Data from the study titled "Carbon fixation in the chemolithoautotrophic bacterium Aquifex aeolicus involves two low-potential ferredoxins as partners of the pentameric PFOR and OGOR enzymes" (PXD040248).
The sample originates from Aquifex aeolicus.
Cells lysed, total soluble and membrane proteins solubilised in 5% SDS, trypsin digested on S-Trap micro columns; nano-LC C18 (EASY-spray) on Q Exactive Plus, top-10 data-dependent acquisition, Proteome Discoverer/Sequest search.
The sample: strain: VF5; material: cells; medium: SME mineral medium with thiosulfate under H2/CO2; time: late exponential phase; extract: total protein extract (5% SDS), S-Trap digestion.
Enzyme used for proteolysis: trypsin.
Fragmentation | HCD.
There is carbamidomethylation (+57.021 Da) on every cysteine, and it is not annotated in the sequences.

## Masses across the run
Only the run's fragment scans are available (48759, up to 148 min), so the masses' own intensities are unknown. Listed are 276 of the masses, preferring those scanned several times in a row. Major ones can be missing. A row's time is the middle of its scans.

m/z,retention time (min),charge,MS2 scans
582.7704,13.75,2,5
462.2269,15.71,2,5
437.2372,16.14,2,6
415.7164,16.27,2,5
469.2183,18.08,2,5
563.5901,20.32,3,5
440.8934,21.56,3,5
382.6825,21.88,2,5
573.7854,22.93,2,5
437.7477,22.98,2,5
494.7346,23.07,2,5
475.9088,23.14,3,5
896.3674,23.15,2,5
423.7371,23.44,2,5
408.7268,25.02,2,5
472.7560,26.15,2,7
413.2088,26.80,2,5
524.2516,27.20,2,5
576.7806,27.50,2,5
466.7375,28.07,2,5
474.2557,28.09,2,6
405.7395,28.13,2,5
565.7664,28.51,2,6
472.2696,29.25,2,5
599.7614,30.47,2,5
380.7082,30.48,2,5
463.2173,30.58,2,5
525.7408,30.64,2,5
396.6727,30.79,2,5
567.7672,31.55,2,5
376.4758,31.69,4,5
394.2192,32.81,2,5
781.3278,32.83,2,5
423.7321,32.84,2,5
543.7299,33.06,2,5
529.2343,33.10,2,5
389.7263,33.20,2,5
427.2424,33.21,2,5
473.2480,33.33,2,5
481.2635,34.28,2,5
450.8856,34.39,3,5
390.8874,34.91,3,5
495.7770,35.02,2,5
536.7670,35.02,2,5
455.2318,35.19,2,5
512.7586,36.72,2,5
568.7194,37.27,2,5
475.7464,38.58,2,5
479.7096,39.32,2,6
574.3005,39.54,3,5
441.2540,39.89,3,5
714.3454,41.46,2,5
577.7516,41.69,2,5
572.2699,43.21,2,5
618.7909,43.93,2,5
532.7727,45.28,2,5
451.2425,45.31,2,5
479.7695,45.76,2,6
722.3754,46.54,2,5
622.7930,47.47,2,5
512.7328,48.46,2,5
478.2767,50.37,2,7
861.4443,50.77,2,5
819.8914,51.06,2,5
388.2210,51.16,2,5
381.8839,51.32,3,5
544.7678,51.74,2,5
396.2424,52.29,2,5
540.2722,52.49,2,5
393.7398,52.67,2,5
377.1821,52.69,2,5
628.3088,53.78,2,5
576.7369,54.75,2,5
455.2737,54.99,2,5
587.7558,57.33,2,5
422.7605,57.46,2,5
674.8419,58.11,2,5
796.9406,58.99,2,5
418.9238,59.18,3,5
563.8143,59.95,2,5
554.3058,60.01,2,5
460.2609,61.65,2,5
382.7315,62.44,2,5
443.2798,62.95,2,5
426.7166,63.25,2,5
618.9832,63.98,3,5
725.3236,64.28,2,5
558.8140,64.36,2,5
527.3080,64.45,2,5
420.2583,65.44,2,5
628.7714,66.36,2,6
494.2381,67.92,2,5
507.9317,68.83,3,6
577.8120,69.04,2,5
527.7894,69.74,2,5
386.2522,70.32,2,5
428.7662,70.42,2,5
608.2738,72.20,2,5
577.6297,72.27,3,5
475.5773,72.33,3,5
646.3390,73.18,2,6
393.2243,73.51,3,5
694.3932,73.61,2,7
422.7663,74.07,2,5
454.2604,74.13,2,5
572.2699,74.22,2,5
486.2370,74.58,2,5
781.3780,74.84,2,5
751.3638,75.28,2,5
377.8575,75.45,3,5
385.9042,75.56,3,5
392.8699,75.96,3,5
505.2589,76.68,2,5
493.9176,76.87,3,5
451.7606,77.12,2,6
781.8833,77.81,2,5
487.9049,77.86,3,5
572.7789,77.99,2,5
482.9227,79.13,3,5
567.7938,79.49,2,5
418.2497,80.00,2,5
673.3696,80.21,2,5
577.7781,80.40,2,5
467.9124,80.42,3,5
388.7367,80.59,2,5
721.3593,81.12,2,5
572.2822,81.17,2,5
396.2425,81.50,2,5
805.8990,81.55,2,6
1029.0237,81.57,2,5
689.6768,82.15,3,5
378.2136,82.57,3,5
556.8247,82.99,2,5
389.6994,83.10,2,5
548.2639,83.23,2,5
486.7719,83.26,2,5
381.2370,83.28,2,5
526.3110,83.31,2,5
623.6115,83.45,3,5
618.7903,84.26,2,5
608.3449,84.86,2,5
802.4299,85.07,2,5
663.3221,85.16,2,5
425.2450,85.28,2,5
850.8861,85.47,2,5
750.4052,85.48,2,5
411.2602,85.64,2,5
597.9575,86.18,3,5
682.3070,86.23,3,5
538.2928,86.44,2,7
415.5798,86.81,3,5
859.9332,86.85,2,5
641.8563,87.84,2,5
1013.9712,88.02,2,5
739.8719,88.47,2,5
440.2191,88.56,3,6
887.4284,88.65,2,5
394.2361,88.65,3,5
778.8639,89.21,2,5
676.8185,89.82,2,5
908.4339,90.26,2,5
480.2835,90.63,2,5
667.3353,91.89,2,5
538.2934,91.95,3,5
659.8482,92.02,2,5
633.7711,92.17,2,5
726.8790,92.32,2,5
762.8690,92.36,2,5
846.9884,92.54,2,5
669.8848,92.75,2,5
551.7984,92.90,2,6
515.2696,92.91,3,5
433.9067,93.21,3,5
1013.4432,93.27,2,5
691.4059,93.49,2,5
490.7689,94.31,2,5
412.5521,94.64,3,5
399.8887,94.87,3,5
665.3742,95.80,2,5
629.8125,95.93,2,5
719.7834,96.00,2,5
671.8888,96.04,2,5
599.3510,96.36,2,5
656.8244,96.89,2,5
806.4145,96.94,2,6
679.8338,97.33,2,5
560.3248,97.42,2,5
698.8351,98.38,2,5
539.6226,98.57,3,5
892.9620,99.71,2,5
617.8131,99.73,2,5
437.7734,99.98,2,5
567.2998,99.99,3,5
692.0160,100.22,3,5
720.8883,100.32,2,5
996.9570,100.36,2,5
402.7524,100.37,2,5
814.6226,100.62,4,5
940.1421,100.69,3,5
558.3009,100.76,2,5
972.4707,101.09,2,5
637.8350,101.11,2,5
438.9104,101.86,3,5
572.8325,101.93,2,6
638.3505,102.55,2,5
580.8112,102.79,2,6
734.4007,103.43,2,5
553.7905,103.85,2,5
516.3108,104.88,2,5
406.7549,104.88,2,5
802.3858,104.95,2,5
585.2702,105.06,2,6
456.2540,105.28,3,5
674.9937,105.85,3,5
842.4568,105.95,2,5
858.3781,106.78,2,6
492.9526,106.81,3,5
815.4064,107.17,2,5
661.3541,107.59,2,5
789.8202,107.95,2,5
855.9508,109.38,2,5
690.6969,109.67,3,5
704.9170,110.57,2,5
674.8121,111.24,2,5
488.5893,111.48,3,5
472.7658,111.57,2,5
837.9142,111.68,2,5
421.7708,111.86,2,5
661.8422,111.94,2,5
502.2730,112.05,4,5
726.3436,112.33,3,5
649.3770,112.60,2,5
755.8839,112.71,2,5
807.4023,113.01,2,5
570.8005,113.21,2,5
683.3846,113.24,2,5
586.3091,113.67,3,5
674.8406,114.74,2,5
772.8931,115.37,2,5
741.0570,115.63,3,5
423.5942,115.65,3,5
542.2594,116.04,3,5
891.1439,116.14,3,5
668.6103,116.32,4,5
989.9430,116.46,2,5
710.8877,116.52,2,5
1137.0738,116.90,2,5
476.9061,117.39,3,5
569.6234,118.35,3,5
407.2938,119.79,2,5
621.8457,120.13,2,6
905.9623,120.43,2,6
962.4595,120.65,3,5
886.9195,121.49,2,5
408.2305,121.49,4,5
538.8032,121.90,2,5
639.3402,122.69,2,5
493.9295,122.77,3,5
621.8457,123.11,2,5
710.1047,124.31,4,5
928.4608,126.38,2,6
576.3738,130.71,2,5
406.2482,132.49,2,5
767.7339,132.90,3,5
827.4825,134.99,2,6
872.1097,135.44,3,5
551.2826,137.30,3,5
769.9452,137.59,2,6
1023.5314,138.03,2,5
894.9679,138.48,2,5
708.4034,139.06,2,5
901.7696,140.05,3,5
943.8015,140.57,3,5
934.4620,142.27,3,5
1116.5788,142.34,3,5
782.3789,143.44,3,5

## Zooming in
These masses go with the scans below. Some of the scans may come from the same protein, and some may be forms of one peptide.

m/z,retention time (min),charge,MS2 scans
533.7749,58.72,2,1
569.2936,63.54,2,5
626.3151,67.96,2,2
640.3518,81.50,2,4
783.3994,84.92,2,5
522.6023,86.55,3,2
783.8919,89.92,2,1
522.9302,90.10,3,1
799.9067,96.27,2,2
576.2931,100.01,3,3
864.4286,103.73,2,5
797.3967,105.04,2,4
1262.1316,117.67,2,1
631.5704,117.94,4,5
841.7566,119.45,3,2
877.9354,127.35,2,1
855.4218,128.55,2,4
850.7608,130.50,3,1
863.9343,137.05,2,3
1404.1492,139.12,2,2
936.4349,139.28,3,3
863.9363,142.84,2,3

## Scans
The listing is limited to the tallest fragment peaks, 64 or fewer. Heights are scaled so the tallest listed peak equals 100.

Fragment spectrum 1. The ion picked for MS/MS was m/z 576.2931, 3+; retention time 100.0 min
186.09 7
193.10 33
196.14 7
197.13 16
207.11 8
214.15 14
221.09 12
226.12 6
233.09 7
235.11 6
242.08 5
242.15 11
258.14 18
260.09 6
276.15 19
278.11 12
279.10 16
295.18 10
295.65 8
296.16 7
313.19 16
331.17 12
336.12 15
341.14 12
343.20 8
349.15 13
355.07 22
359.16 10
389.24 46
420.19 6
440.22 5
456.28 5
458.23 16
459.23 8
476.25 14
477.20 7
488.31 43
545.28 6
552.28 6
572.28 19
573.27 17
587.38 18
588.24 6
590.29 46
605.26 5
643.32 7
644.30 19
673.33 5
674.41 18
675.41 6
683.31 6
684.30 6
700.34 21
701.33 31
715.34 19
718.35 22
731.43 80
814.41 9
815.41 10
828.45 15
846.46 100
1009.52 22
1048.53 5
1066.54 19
Hits:
* QIAYNAGYDGSVVLEK 0.99
From: Chaperonin GroEL (groEL, O67943)
Ions assigned: {"186.09": "internal NA", "193.10": "internal GY-28", "207.11": "internal AY-28", "214.15": "a2", "221.09": "internal GY", "235.11": "internal AY", "242.08": "internal DGS-18", "242.15": "b2", "258.14": "y2-18", "260.09": "internal DGS", "276.15": "y2", "278.11": "internal YN", "279.10": "internal YD", "295.18": "b3-18", "296.16": "b3-17", "313.19": "b3", "336.12": "internal GYD", "343.20": "internal GSVV", "349.15": "internal AYN", "359.16": "internal DGSV", "389.24": "y3", "420.19": "internal AYNA", "459.23": "b4-17", "476.25": "b4", "488.31": "y4", "572.28": "b5-18", "573.27": "b5-17", "587.38": "y5", "590.29": "b5", "643.32": "b6-18", "644.30": "b6-17", "674.41": "y6", "700.34": "b7-18", "701.33": "b7-17", "718.35": "b7", "731.43": "y7", "828.45": "y8-18", "846.46": "y8", "1009.52": "y9", "1048.53": "y10-18", "1066.54": "y10"}

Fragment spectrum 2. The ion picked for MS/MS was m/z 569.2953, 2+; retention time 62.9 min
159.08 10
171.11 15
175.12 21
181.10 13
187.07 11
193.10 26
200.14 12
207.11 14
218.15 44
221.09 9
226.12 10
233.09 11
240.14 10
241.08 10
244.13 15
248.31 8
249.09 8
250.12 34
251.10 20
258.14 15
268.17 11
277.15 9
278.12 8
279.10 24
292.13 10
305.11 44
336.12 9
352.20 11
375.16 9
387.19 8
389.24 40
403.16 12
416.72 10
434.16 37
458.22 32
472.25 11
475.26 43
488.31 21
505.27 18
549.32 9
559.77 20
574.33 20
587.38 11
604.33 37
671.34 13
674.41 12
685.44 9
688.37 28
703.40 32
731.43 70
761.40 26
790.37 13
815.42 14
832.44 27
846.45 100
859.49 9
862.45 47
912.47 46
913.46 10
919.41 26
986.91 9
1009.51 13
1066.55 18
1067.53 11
Against scan 1, the neutral mass is about 589.28 Da lighter. Recurring here: that scan's y3, y4, y5, y6, y7, y8, y9 and y10.
Hits:
* AGYDGSVVLEK 0.99
From: Chaperonin GroEL (groEL, O67943)
Ions assigned: {"226.12": "internal GSV-18", "244.13": "internal GSV", "258.14": "y2-18", "292.13": "b3", "336.12": "internal GYD", "389.24": "y3", "488.31": "y4", "505.27": "y9(2+)", "587.38": "y5", "674.41": "y6", "731.43": "y7", "846.45": "y8", "1009.51": "y9", "1066.55": "y10"}

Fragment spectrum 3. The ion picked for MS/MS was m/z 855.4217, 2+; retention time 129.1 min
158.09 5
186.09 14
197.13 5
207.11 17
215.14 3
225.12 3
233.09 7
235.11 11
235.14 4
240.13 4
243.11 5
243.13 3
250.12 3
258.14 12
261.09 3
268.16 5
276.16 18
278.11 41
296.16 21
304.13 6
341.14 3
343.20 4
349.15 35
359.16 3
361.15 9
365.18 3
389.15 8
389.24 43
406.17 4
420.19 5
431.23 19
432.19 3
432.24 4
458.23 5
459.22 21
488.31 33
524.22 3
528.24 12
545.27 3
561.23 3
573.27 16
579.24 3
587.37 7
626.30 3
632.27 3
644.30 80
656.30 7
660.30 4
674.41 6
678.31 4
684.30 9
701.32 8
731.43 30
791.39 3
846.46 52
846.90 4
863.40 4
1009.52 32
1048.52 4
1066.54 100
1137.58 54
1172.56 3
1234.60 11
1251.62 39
Compared with scan 1, this peptide measures about 17.03 Da lighter. Shared peaks include that scan's y3, y4, y5, y6, y7, y8, y9 and y10. Shifted by that mass: that scan's b2 to 225.12, b3 to 296.16, b4 to 459.22, b5 to 573.27, b7 to 701.32.
Hits:
* (pyro)-QIAYNAGYDGSVVLEK 0.99
From: Chaperonin GroEL (groEL, O67943)
Ions assigned: {"158.09": "internal NA-28", "186.09": "internal NA", "197.13": "a2", "207.11": "b2-18", "215.14": "internal LE-28", "225.12": "b2", "235.11": "internal AY", "243.11": "internal NAG", "243.13": "internal LE", "250.12": "internal YN-28", "258.14": "y2-18", "268.16": "a3", "276.16": "y2", "278.11": "internal YN", "296.16": "b3", "343.20": "internal GSVV", "349.15": "internal AYN", "359.16": "internal DGSV", "389.24": "y3", "406.17": "internal YNAG", "420.19": "internal AYNA", "431.23": "a4", "459.22": "b4", "488.31": "y4", "545.27": "a5", "573.27": "b5", "587.37": "y5", "626.30": "b6-18", "644.30": "b6", "674.41": "y6", "684.30": "b7-17", "701.32": "b7", "731.43": "y7", "791.39": "y15-17(2+)", "846.46": "y8", "846.90": "prec-17(2+)", "1009.52": "y9", "1048.52": "y10-18", "1066.54": "y10", "1137.58": "y11", "1234.60": "y12-17", "1251.62": "y12"}

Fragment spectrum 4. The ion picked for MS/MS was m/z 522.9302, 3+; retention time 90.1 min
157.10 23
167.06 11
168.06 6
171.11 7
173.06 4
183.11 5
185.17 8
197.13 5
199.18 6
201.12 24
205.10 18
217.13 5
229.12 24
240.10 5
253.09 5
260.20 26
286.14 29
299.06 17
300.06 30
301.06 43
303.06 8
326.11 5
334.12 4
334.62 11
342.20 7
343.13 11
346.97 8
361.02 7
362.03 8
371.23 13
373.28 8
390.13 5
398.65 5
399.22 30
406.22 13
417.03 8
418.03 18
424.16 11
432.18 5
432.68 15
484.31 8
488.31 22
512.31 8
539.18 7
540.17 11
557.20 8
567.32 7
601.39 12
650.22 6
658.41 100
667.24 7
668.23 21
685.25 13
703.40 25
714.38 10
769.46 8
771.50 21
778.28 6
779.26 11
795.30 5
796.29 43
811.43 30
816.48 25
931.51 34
Hits:
* GDN(deam)HDQQLGIDIIK 0.50
* GDNHDQ(deam)QLGIDIIK 0.40
* GDNHDQQ(deam)LGIDIIK 0.10
The fragments leave the site open.
From: Chaperonin GroEL (groEL, O67943)
Ions assigned, assuming the first: {"173.06": "b2", "260.20": "y2", "286.14": "internal GID", "326.11": "b6-17(2+)", "334.62": "b6(2+)", "342.20": "internal IDI", "373.28": "y3", "390.13": "b7-17(2+)", "398.65": "b7(2+)", "399.22": "internal LGID", "488.31": "y4", "540.17": "b5", "601.39": "y5", "650.22": "b6-18", "658.41": "y6", "668.23": "b6", "771.50": "y7", "778.28": "b7-18", "779.26": "b7-17", "796.29": "b7"}

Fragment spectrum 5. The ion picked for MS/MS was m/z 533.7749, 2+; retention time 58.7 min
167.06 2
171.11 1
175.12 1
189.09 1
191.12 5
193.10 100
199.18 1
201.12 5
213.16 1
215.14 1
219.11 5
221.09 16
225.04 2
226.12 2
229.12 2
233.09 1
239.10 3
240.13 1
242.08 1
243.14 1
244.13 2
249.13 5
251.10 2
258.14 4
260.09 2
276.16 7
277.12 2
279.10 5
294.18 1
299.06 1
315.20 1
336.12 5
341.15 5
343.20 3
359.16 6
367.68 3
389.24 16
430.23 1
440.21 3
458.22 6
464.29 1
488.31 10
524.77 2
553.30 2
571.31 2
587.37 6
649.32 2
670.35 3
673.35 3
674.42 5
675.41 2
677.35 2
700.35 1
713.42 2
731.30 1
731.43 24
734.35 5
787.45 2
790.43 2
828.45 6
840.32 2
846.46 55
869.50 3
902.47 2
Compared with scan 2, this peptide measures about 71.04 Da lighter. Shared peaks include that scan's y3, y4, y5, y7 and y8. Moved by the same mass: scan 2's b3 to 221.09 (b2 here).
Hits:
* GYDGSVVLEK 0.99
From: Chaperonin GroEL (groEL, O67943)
Ions assigned: {"193.10": "a2", "213.16": "internal VL", "215.14": "internal LE-28", "221.09": "b2", "226.12": "internal GSV-18", "242.08": "internal DGS-18", "243.14": "internal LE", "244.13": "internal GSV", "251.10": "internal YD-28", "258.14": "y2-18", "260.09": "internal DGS", "276.16": "y2", "279.10": "internal YD", "336.12": "b3", "343.20": "internal GSVV", "359.16": "internal DGSV", "389.24": "y3", "488.31": "y4", "524.77": "prec-18(2+)", "587.37": "y5", "713.42": "y7-18", "731.43": "y7", "828.45": "y8-18", "846.46": "y8"}

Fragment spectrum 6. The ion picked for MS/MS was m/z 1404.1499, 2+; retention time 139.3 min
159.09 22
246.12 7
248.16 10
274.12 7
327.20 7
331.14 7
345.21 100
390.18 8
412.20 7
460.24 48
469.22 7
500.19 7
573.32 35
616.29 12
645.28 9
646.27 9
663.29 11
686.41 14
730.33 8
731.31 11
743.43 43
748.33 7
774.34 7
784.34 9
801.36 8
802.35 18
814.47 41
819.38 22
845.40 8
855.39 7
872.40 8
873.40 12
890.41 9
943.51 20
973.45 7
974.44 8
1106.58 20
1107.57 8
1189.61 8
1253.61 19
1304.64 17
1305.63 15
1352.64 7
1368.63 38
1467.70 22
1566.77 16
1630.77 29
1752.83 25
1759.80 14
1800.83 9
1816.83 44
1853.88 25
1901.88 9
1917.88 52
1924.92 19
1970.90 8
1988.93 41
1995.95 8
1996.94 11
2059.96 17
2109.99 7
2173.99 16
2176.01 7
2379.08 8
Hits:
* GVSWGFNAATGEYVDM(ox)YEAGIIDPTK 0.99
From: Chaperonin GroEL (groEL, O67943)
Ions assigned: {"159.09": "immonium W", "246.12": "internal SW-28", "248.16": "y2", "274.12": "internal SW", "327.20": "y3-18", "331.14": "internal SWG", "345.21": "y3", "390.18": "internal GFNA", "412.20": "b4-18", "460.24": "y4", "469.22": "b5-18", "573.32": "y5", "616.29": "b6-18", "686.41": "y6", "730.33": "b7-18", "731.31": "b7-17", "743.43": "y7", "748.33": "b7", "801.36": "b8-18", "802.35": "b8-17", "814.47": "y8", "819.38": "b8", "872.40": "b9-18", "873.40": "b9-17", "890.41": "b9", "943.51": "y9", "973.45": "b10-18", "974.44": "b10-17", "1106.58": "y10", "1189.61": "y11-64", "1253.61": "y11", "1304.64": "y12-64", "1368.63": "y12", "1467.70": "y13", "1566.77": "y14-64", "1630.77": "y14", "1752.83": "y16-64", "1759.80": "y15", "1816.83": "y16", "1853.88": "y17-64", "1917.88": "y17", "1924.92": "y18-64", "1970.90": "y18-18", "1988.93": "y18", "1995.95": "y19-64", "2059.96": "y19", "2109.99": "y20-64", "2173.99": "y20"}

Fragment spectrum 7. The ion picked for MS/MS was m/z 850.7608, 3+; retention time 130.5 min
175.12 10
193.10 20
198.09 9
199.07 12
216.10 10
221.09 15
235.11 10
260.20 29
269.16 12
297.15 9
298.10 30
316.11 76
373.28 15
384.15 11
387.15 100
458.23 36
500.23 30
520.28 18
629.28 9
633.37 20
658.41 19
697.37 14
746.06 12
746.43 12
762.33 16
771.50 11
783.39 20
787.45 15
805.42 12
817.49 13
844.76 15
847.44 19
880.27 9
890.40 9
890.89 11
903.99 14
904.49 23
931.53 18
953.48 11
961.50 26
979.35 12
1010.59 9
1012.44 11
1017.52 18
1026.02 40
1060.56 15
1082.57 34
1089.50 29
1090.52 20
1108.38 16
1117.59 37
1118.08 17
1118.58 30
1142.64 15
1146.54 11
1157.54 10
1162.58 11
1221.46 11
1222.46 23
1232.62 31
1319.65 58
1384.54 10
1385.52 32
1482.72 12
Hits:
* (fo)-ASEALEDLKGDNHDQQLGIDIIK 0.80
* other 0.20
From: Chaperonin GroEL (groEL, O67943), if the peptide is right
Ions assigned: {"260.20": "y2", "298.10": "b3-18", "316.11": "b3", "373.28": "y3", "387.15": "b4", "500.23": "b5", "629.28": "b6", "658.41": "y6", "697.37": "y12(2+)", "762.33": "b14(2+)", "771.50": "y7", "783.39": "y14(2+)", "844.76": "prec-18(3+)", "847.44": "y15(2+)", "903.99": "y16(2+)", "904.49": "y16(2+) M+1", "961.50": "y17(2+)", "1010.59": "y9-17", "1026.02": "y18(2+)", "1082.57": "y19(2+)", "1089.50": "b20(2+)", "1118.08": "y20(2+)", "1118.58": "y20(2+) M+1", "1142.64": "y10", "1157.54": "b11"}

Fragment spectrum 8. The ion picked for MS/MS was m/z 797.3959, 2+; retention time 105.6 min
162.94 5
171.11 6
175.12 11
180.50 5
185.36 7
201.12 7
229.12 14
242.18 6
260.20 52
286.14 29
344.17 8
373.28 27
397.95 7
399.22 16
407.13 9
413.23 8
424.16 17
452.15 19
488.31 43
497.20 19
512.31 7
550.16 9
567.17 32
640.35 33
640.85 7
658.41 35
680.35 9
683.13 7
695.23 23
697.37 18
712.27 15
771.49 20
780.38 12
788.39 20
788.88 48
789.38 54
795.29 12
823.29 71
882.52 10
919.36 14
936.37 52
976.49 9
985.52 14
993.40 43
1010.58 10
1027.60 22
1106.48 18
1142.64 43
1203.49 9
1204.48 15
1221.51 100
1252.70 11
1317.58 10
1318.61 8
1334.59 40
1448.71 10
Hits:
* (fo)-GDNHDQQLGIDIIK 0.70
* other 0.30
From: Chaperonin GroEL (groEL, O67943), if the peptide is right
Ions assigned: {"171.11": "internal LG", "201.12": "internal ID-28", "229.12": "internal ID", "242.18": "y2-18", "260.20": "y2", "286.14": "internal GID", "373.28": "y3", "399.22": "internal LGID", "424.16": "a4", "452.15": "b4", "488.31": "y4", "497.20": "b9(2+)", "567.17": "b5", "640.35": "y11(2+)", "658.41": "y6", "695.23": "b6", "697.37": "y12(2+)", "771.49": "y7", "788.39": "prec-18(2+)", "788.88": "prec-17(2+)", "789.38": "prec-17(2+) M+1", "823.29": "b7", "882.52": "y8-17", "919.36": "b8-17", "936.37": "b8", "993.40": "b9", "1010.58": "y9-17", "1027.60": "y9", "1106.48": "b10", "1142.64": "y10", "1203.49": "b11-18", "1204.48": "b11-17", "1221.51": "b11", "1317.58": "b12-17", "1334.59": "b12"}

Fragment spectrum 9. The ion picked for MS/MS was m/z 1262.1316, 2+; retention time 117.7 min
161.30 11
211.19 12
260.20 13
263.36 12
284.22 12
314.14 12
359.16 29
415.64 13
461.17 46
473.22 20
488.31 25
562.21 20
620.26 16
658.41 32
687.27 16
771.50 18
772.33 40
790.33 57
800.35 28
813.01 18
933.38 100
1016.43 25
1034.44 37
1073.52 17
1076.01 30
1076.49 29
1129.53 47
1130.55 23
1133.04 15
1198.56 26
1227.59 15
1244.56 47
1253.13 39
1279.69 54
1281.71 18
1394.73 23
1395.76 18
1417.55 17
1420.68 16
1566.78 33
Hits:
* ASEALEDLKGDN(deam)HDQQLGIDIIK 0.90
From: Chaperonin GroEL (groEL, O67943)
Ions assigned: {"260.20": "y2", "359.16": "b4", "488.31": "y4", "658.41": "y6", "771.50": "y7", "1076.01": "b20(2+)", "1129.53": "b11", "1244.56": "b12", "1253.13": "prec-18(2+)", "1279.69": "y11", "1394.73": "y12", "1566.78": "y14"}

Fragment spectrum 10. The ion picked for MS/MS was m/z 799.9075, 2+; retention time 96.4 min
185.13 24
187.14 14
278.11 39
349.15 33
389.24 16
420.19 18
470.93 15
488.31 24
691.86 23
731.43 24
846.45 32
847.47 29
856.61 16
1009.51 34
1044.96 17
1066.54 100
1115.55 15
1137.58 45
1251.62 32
Against scan 1, the neutral mass is about 128.06 Da lighter. Shared peaks include that scan's y3, y4, y7, y8, y9 and y10. Moved by the same mass: scan 1's b3 to 185.13 (b2 here).
Hits:
* IAYNAGYDGSVVLEK 0.99
From: Chaperonin GroEL (groEL, O67943)
Ions assigned: {"185.13": "b2", "278.11": "internal YN", "349.15": "internal AYN", "389.24": "y3", "420.19": "internal AYNA", "488.31": "y4", "731.43": "y7", "846.45": "y8", "1009.51": "y9", "1066.54": "y10", "1137.58": "y11", "1251.62": "y12"}

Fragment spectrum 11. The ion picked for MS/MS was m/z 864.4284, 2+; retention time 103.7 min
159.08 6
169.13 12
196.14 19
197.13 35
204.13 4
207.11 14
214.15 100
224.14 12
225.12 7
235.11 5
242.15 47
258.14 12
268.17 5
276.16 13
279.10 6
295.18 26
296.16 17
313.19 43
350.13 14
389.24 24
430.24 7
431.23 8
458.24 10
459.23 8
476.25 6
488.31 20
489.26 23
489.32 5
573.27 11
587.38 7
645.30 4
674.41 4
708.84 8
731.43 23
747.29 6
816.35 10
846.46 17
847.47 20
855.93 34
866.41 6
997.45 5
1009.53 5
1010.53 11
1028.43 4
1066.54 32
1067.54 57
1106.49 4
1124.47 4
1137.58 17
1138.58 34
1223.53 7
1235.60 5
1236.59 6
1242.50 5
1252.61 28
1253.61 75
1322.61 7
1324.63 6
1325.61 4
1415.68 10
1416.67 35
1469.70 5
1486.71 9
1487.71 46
Compared with scan 1, the neutral mass is about 0.98 Da heavier. Shared peaks include that scan's y3, y4, y5, y6, y7, y8, y9 and y10.
Hits:
* QIAYN(deam)AGYDGSVVLEK 0.99
From: Chaperonin GroEL (groEL, O67943)
Ions assigned: {"207.11": "internal AY-28", "214.15": "a2", "224.14": "b2-18", "225.12": "b2-17", "235.11": "internal AY", "242.15": "b2", "258.14": "y2-18", "276.16": "y2", "279.10": "internal YN(deam)", "295.18": "b3-18", "313.19": "b3", "350.13": "internal AYN(deam)", "389.24": "y3", "458.24": "b4-18", "476.25": "b4", "488.31": "y4", "573.27": "b5-18", "587.38": "y5", "674.41": "y6", "731.43": "y7", "846.46": "y8", "1009.53": "y9", "1066.54": "y10", "1137.58": "y11", "1223.53": "b12-17", "1252.61": "y12", "1415.68": "y13", "1486.71": "y14"}

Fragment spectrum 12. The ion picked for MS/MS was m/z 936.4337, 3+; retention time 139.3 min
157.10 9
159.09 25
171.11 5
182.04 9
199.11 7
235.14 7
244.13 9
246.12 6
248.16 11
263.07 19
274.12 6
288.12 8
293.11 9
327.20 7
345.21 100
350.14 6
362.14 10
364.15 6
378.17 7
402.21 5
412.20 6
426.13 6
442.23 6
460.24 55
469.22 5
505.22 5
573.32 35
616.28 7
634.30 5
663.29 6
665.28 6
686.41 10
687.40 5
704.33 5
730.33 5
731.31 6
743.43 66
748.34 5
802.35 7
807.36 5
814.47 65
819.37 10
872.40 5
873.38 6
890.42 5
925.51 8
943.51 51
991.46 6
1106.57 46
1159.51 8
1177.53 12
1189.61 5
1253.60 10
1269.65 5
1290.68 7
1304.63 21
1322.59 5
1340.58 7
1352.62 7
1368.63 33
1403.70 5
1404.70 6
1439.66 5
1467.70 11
Same neutral mass as scan 6, at another charge and at about the same time. Recurring here: scan 6's y6, y7, y8, y9, y10, y11, y12 and y13.
Hits:
* GVSWGFNAATGEYVDM(ox)YEAGIIDPTK 0.99
From: Chaperonin GroEL (groEL, O67943)
Ions assigned: {"157.10": "b2", "159.09": "immonium W", "171.11": "internal GI", "199.11": "internal PT", "244.13": "b3", "246.12": "internal SW-28", "248.16": "y2", "263.07": "internal DM(ox)", "274.12": "internal SW", "288.12": "internal TGE", "293.11": "internal EY", "327.20": "y3-18", "345.21": "y3", "350.14": "internal GEY", "362.14": "internal VDM(ox)", "364.15": "internal YEA", "378.17": "internal YVD", "412.20": "b4-18", "426.13": "internal DM(ox)Y", "442.23": "y4-18", "460.24": "y4", "469.22": "b5-18", "505.22": "internal WGFN", "573.32": "y5", "616.28": "b6-18", "634.30": "b6", "686.41": "y6", "730.33": "b7-18", "743.43": "y7", "748.34": "b7", "802.35": "b8-17", "814.47": "y8", "819.37": "b8", "872.40": "b9-18", "873.38": "b9-17", "890.42": "b9", "925.51": "y9-18", "943.51": "y9", "991.46": "b10", "1106.57": "y10", "1159.51": "b12-18", "1177.53": "b12", "1189.61": "y11-64", "1253.60": "y11", "1304.63": "y12-64", "1322.59": "b13-18", "1340.58": "b13", "1368.63": "y12", "1403.70": "y13-64", "1404.70": "y13-64 M+1", "1439.66": "b14", "1467.70": "y13"}

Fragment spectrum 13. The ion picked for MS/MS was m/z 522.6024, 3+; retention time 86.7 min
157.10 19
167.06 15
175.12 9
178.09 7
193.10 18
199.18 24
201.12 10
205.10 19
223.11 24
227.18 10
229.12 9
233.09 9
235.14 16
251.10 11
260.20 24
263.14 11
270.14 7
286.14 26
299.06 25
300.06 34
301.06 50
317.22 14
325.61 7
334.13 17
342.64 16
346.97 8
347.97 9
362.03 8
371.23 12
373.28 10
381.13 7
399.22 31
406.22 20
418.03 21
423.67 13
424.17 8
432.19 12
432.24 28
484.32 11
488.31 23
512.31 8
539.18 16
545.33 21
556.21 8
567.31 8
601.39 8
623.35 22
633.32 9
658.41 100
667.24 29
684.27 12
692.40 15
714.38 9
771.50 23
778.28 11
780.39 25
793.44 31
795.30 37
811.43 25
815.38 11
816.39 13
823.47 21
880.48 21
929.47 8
Compared with scan 9, this peptide measures about 957.46 Da lighter. The peaks in common include that scan's y2, y4, y6 and y7.
Hits:
* GDNHDQQLGIDIIK 0.99
From: Chaperonin GroEL (groEL, O67943)
Ions assigned: {"260.20": "y2", "286.14": "internal GID", "325.61": "b6-17(2+)", "334.13": "b6(2+)", "373.28": "y3", "399.22": "internal LGID", "488.31": "y4", "539.18": "b5", "601.39": "y5", "658.41": "y6", "667.24": "b6", "771.50": "y7", "778.28": "b7-17", "795.30": "b7"}

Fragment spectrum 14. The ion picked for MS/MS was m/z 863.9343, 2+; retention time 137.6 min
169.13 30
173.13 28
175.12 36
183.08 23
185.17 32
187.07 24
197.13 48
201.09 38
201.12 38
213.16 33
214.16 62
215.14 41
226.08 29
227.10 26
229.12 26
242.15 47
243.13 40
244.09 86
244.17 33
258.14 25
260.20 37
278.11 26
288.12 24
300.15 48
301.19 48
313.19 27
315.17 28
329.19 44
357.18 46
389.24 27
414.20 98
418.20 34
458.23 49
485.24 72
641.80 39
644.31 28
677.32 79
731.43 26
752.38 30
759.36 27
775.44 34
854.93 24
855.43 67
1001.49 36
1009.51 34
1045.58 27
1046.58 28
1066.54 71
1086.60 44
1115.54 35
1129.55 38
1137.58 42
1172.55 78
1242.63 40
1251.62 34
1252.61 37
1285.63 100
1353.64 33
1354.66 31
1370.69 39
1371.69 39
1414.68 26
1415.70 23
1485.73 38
Same neutral mass as scan 1, in a different charge state, but 38 min later. The peaks in common include scan 1's b2, b3, y3, y7, y9 and y10.
Hits:
* QIAYNAGYDGSVVLEK 0.98
From: Chaperonin GroEL (groEL, O67943)
Ions assigned: {"214.16": "a2", "242.15": "b2", "258.14": "y2-18", "313.19": "b3", "389.24": "y3", "458.23": "b4-18", "644.31": "b6-17", "731.43": "y7", "854.93": "prec-18(2+)", "855.43": "prec-17(2+)", "1009.51": "y9", "1066.54": "y10", "1137.58": "y11", "1251.62": "y12", "1252.61": "y12 M+1", "1414.68": "y13", "1485.73": "y14"}

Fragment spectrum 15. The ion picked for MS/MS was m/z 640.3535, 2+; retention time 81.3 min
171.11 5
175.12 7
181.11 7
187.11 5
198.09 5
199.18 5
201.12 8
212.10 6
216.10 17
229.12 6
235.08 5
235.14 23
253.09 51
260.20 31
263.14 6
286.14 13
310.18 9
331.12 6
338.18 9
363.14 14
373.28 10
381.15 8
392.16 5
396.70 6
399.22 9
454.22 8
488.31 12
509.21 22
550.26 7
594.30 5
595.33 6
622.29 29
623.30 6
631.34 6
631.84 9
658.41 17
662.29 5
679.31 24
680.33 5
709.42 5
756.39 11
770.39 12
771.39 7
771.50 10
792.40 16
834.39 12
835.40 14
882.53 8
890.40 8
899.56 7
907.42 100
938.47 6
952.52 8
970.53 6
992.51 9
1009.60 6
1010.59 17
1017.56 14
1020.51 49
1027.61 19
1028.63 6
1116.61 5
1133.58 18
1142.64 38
Against scan 13, the neutral mass is about 286.09 Da lighter. The peaks in common include that scan's y2, y3, y4, y6 and y7. Shifted by that mass: scan 13's b5 to 253.09 (b2 here), b6 to 381.15 (b3 here), b7 to 509.21 (b4 here).
Hits:
* HDQQLGIDIIK 0.99
From: Chaperonin GroEL (groEL, O67943)
Ions assigned: {"171.11": "internal LG", "201.12": "internal ID-28", "229.12": "internal ID", "235.08": "b2-18", "253.09": "b2", "260.20": "y2", "286.14": "internal GID", "363.14": "b3-18", "373.28": "y3", "381.15": "b3", "396.70": "b7(2+)", "399.22": "internal LGID", "454.22": "b8(2+)", "488.31": "y4", "509.21": "b4", "594.30": "a5", "622.29": "b5", "631.34": "prec-18(2+)", "631.84": "prec-17(2+)", "658.41": "y6", "662.29": "b6-17", "679.31": "b6", "771.50": "y7", "792.40": "b7", "882.53": "y8-17", "890.40": "b8-17", "899.56": "y8", "907.42": "b8", "992.51": "a9", "1009.60": "y9-18", "1010.59": "y9-17", "1020.51": "b9", "1027.61": "y9", "1133.58": "b10", "1142.64": "y10"}

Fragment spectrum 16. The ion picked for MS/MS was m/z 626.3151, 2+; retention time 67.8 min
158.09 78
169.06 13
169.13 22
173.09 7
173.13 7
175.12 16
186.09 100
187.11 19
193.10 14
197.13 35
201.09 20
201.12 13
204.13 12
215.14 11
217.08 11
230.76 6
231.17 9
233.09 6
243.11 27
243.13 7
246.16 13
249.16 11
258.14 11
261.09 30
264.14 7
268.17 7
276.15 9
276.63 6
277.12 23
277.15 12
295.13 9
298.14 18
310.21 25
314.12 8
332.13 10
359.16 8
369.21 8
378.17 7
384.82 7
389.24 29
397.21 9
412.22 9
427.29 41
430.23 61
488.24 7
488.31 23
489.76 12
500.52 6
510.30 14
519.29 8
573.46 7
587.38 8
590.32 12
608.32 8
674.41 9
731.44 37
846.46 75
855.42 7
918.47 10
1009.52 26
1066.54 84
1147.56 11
Against scan 2, the neutral mass is about 114.04 Da heavier. The peaks in common include that scan's y3, y4, y5, y6, y7, y8, y9 and y10.
Hits:
* NAGYDGSVVLEK 0.99
From: Chaperonin GroEL (groEL, O67943)
Ions assigned: {"158.09": "a2", "169.06": "b2-17", "186.09": "b2", "187.11": "internal SV", "215.14": "internal LE-28", "243.11": "b3", "243.13": "internal LE", "258.14": "y2-18", "276.15": "y2", "359.16": "internal DGSV", "389.24": "y3", "488.31": "y4", "587.38": "y5", "674.41": "y6", "731.44": "y7", "846.46": "y8", "1009.52": "y9", "1066.54": "y10"}

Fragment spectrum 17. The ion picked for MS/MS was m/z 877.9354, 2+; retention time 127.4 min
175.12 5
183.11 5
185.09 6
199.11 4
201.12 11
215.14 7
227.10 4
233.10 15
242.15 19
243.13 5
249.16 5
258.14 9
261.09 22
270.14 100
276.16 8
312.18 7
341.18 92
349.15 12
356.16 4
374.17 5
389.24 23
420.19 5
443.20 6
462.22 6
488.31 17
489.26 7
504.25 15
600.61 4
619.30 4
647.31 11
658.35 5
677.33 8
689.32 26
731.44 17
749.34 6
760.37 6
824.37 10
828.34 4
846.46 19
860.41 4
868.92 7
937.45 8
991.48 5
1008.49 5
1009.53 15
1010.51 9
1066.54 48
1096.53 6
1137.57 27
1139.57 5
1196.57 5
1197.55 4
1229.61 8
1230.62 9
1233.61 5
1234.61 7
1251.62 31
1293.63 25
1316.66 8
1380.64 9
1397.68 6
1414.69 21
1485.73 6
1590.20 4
Against scan 1, this peptide measures about 28.00 Da heavier. Recurring here: that scan's y2, y3, y4, y8, y9 and y10. Moved by the same mass: that scan's b2 to 270.14, b3 to 341.18, b4 to 504.25.
Hits:
* (fo)-QIAYNAGYDGSVVLEK 0.90
From: Chaperonin GroEL (groEL, O67943)
Ions assigned: {"215.14": "internal LE-28", "242.15": "a2", "243.13": "internal LE", "258.14": "y2-18", "270.14": "b2", "276.16": "y2", "341.18": "b3", "349.15": "internal AYN", "389.24": "y3", "420.19": "internal AYNA", "488.31": "y4", "504.25": "b4", "689.32": "b6", "846.46": "y8", "868.92": "prec-18(2+)", "1009.53": "y9", "1066.54": "y10", "1137.57": "y11", "1233.61": "y12-18", "1234.61": "y12-18 M+1", "1251.62": "y12", "1414.69": "y13", "1485.73": "y14"}

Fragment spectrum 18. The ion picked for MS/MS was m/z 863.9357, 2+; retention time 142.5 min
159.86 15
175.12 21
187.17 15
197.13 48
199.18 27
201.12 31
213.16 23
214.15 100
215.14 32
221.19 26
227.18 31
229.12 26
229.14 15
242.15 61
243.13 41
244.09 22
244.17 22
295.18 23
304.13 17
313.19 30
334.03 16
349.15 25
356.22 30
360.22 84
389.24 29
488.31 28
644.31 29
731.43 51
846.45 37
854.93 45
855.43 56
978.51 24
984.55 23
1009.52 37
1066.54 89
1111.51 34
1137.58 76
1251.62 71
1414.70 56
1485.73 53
Same neutral mass as scan 1, at another charge, but 42 min later. Recurring here: that scan's b2, b3, y3, y4, y7, y8, y9 and y10.
Hits:
* QIAYNAGYDGSVVLEK 0.99
From: Chaperonin GroEL (groEL, O67943)
Ions assigned: {"213.16": "internal VL", "214.15": "a2", "215.14": "internal LE-28", "242.15": "b2", "243.13": "internal LE", "295.18": "b3-18", "313.19": "b3", "349.15": "internal AYN", "389.24": "y3", "488.31": "y4", "644.31": "b6-17", "731.43": "y7", "846.45": "y8", "854.93": "prec-18(2+)", "855.43": "prec-17(2+)", "1009.52": "y9", "1066.54": "y10", "1137.58": "y11", "1251.62": "y12", "1414.70": "y13", "1485.73": "y14"}

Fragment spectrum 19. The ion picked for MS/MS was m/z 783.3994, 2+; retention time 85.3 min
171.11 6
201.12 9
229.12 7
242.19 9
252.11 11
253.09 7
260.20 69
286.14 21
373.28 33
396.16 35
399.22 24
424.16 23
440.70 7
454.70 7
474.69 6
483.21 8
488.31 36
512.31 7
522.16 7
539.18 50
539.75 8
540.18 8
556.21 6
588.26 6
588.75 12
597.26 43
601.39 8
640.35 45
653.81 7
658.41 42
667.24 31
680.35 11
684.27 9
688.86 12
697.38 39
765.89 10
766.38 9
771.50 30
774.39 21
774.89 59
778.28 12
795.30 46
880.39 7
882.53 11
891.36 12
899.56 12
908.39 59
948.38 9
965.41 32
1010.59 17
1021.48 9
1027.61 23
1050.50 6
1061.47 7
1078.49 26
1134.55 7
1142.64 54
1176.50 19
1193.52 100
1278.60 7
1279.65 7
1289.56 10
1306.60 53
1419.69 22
Same neutral mass as scan 13, at another charge. Recurring here: that scan's b6, b7, y2, y3, y4, y5, y6 and y7.
Hits:
* GDNHDQQLGIDIIK 0.99
From: Chaperonin GroEL (groEL, O67943)
Ions assigned: {"171.11": "internal LG", "201.12": "internal ID-28", "229.12": "internal ID", "242.19": "y2-18", "252.11": "internal NH", "253.09": "internal HD", "260.20": "y2", "286.14": "internal GID", "373.28": "y3", "396.16": "a4", "399.22": "internal LGID", "424.16": "b4", "454.70": "b8(2+)", "474.69": "b9-17(2+)", "483.21": "b9(2+)", "488.31": "y4", "522.16": "b5-17", "539.18": "b5", "539.75": "b10(2+)", "588.26": "b11-18(2+)", "588.75": "b11-17(2+)", "597.26": "b11(2+)", "601.39": "y5", "640.35": "y11(2+)", "653.81": "b12(2+)", "658.41": "y6", "667.24": "b6", "688.86": "y12-17(2+)", "697.38": "y12(2+)", "771.50": "y7", "774.39": "prec-18(2+)", "774.89": "prec-17(2+)", "778.28": "b7-17", "795.30": "b7", "880.39": "a8", "882.53": "y8-17", "891.36": "b8-17", "899.56": "y8", "908.39": "b8", "948.38": "b9-17", "965.41": "b9", "1010.59": "y9-17", "1027.61": "y9", "1050.50": "a10", "1061.47": "b10-17", "1078.49": "b10", "1142.64": "y10", "1176.50": "b11-17", "1193.52": "b11", "1278.60": "a12", "1306.60": "b12", "1419.69": "b13"}

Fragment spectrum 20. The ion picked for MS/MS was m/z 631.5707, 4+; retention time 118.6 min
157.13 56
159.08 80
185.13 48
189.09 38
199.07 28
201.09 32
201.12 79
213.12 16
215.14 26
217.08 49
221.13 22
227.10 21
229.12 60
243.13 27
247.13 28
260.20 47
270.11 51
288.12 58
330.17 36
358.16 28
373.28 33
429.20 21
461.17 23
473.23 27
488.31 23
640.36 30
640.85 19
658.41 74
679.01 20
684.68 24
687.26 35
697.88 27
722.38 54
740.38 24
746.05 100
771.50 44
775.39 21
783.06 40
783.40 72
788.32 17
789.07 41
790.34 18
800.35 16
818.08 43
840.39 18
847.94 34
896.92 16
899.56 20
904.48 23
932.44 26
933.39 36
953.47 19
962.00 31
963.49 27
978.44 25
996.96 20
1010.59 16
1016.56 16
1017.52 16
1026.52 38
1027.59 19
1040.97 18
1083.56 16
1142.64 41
Hits: no confident match

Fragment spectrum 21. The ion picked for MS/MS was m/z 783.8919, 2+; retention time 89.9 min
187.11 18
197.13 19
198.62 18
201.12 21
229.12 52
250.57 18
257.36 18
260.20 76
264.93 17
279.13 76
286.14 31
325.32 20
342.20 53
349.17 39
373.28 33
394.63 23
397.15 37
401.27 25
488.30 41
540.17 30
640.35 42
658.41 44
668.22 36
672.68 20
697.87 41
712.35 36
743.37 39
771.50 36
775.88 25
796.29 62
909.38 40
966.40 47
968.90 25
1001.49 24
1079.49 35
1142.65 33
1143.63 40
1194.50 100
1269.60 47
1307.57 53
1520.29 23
Compared with scan 13, the neutral mass is about 0.98 Da heavier. The peaks in common include scan 13's y2, y3, y4, y6 and y7. Shifted by that mass: that scan's b5 to 540.17, b6 to 668.22, b7 to 796.29.
Hits:
* GDN(deam)HDQQLGIDIIK 0.98
From: Chaperonin GroEL (groEL, O67943)
Ions assigned: {"201.12": "internal ID-28", "229.12": "internal ID", "260.20": "y2", "286.14": "internal GID", "342.20": "internal IDI", "373.28": "y3", "488.30": "y4", "540.17": "b5", "640.35": "y11(2+)", "658.41": "y6", "668.22": "b6", "697.87": "y12(2+)", "771.50": "y7", "796.29": "b7", "909.38": "b8", "966.40": "b9", "1079.49": "b10", "1142.65": "y10", "1194.50": "b11", "1307.57": "b12"}

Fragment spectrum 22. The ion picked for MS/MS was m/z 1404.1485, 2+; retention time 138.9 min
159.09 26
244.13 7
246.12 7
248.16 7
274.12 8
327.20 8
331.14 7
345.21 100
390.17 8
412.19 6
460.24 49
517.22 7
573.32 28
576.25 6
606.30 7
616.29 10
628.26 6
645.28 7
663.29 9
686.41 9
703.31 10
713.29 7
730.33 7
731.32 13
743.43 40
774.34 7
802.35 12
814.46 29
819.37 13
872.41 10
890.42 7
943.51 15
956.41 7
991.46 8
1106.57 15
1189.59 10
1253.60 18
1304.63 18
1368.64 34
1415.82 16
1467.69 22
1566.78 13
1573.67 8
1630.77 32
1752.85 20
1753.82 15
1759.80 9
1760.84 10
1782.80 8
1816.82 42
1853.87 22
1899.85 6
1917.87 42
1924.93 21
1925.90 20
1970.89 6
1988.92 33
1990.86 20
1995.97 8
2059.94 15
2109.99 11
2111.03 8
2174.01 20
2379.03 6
The same precursor as scan 6 and at about the same time. Recurring here: scan 6's y13, y14, y15, y16, y17, y18, y19 and y20.
Hits:
* GVSWGFNAATGEYVDM(ox)YEAGIIDPTK 0.99
From: Chaperonin GroEL (groEL, O67943)
Ions assigned: {"159.09": "immonium W", "244.13": "b3", "246.12": "internal SW-28", "248.16": "y2", "274.12": "internal SW", "327.20": "y3-18", "331.14": "internal SWG", "345.21": "y3", "390.17": "internal GFNA", "412.19": "b4-18", "460.24": "y4", "573.32": "y5", "616.29": "b6-18", "686.41": "y6", "730.33": "b7-18", "731.32": "b7-17", "743.43": "y7", "802.35": "b8-17", "814.46": "y8", "819.37": "b8", "872.41": "b9-18", "890.42": "b9", "943.51": "y9", "991.46": "b10", "1106.57": "y10", "1253.60": "y11", "1304.63": "y12-64", "1368.64": "y12", "1467.69": "y13", "1630.77": "y14", "1759.80": "y15", "1816.82": "y16", "1853.87": "y17-64", "1899.85": "y17-18", "1917.87": "y17", "1970.89": "y18-18", "1988.92": "y18", "2059.94": "y19", "2109.99": "y20-64", "2174.01": "y20"}

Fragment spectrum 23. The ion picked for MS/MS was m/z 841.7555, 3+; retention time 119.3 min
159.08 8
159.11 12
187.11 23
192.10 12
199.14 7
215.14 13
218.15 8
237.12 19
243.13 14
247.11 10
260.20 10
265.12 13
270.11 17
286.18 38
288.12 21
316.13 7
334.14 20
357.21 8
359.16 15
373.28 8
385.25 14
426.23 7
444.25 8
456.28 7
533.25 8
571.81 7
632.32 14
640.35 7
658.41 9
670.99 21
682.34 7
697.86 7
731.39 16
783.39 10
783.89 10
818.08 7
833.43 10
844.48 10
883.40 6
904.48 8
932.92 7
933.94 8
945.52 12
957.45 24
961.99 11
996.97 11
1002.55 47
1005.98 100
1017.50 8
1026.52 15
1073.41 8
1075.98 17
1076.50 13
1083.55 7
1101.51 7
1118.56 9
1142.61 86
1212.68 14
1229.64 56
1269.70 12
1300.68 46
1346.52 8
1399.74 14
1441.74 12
Same neutral mass as scan 9, at another charge, but 2 min later. The peaks in common include scan 9's b4, y2 and y6.
Hits:
* ASEALEDLKGDN(deam)HDQQLGIDIIK 0.95
From: Chaperonin GroEL (groEL, O67943)
Ions assigned: {"159.08": "b2", "260.20": "y2", "270.11": "b3-18", "288.12": "b3", "359.16": "b4", "373.28": "y3", "640.35": "y11(2+)", "658.41": "y6", "697.86": "y12(2+)", "783.89": "y14(2+)", "818.08": "y22(3+)", "904.48": "y16(2+)", "961.99": "y17(2+)", "1017.50": "y18-18(2+)", "1026.52": "y18(2+)", "1075.98": "b20(2+)", "1118.56": "y20(2+)"}

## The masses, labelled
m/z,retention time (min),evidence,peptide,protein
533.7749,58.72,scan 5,GYDGSVVLEK,groEL
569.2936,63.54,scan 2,AGYDGSVVLEK,groEL
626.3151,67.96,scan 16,NAGYDGSVVLEK,groEL
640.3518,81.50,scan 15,HDQQLGIDIIK,groEL
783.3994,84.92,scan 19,GDNHDQQLGIDIIK,groEL
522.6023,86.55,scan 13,GDNHDQQLGIDIIK,groEL
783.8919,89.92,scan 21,GDN(deam)HDQQLGIDIIK,groEL
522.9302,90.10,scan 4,GDN(deam)HDQQLGIDIIK (site uncertain),groEL
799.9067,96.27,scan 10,IAYNAGYDGSVVLEK,groEL
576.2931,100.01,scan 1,QIAYNAGYDGSVVLEK,groEL
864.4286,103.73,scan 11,QIAYN(deam)AGYDGSVVLEK,groEL
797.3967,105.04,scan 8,(fo)-GDNHDQQLGIDIIK (uncertain),"groEL, if the peptide is right"
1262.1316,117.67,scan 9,ASEALEDLKGDN(deam)HDQQLGIDIIK,groEL
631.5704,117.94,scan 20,not assigned,-
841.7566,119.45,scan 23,ASEALEDLKGDN(deam)HDQQLGIDIIK,groEL
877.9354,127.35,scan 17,(fo)-QIAYNAGYDGSVVLEK,groEL
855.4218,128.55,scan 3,(pyro)-QIAYNAGYDGSVVLEK,groEL
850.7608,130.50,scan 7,(fo)-ASEALEDLKGDNHDQQLGIDIIK (uncertain),"groEL, if the peptide is right"
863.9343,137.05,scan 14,QIAYNAGYDGSVVLEK,groEL
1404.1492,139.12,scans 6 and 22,GVSWGFNAATGEYVDM(ox)YEAGIIDPTK,groEL
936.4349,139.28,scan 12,GVSWGFNAATGEYVDM(ox)YEAGIIDPTK,groEL
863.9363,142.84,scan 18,QIAYNAGYDGSVVLEK,groEL

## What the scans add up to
- Scans 1, 2, 3, 4, 5, 6, 9, 10, 11, 12, 13, 14, 15, 16, 17, 18, 19, 21, 22 and 23: 9 peptides of Chaperonin GroEL (groEL, O67943). These scans cover residues 422-444, 453-468 and 477-502 of its 545 residues. Scans 7 and 8 may belong here too.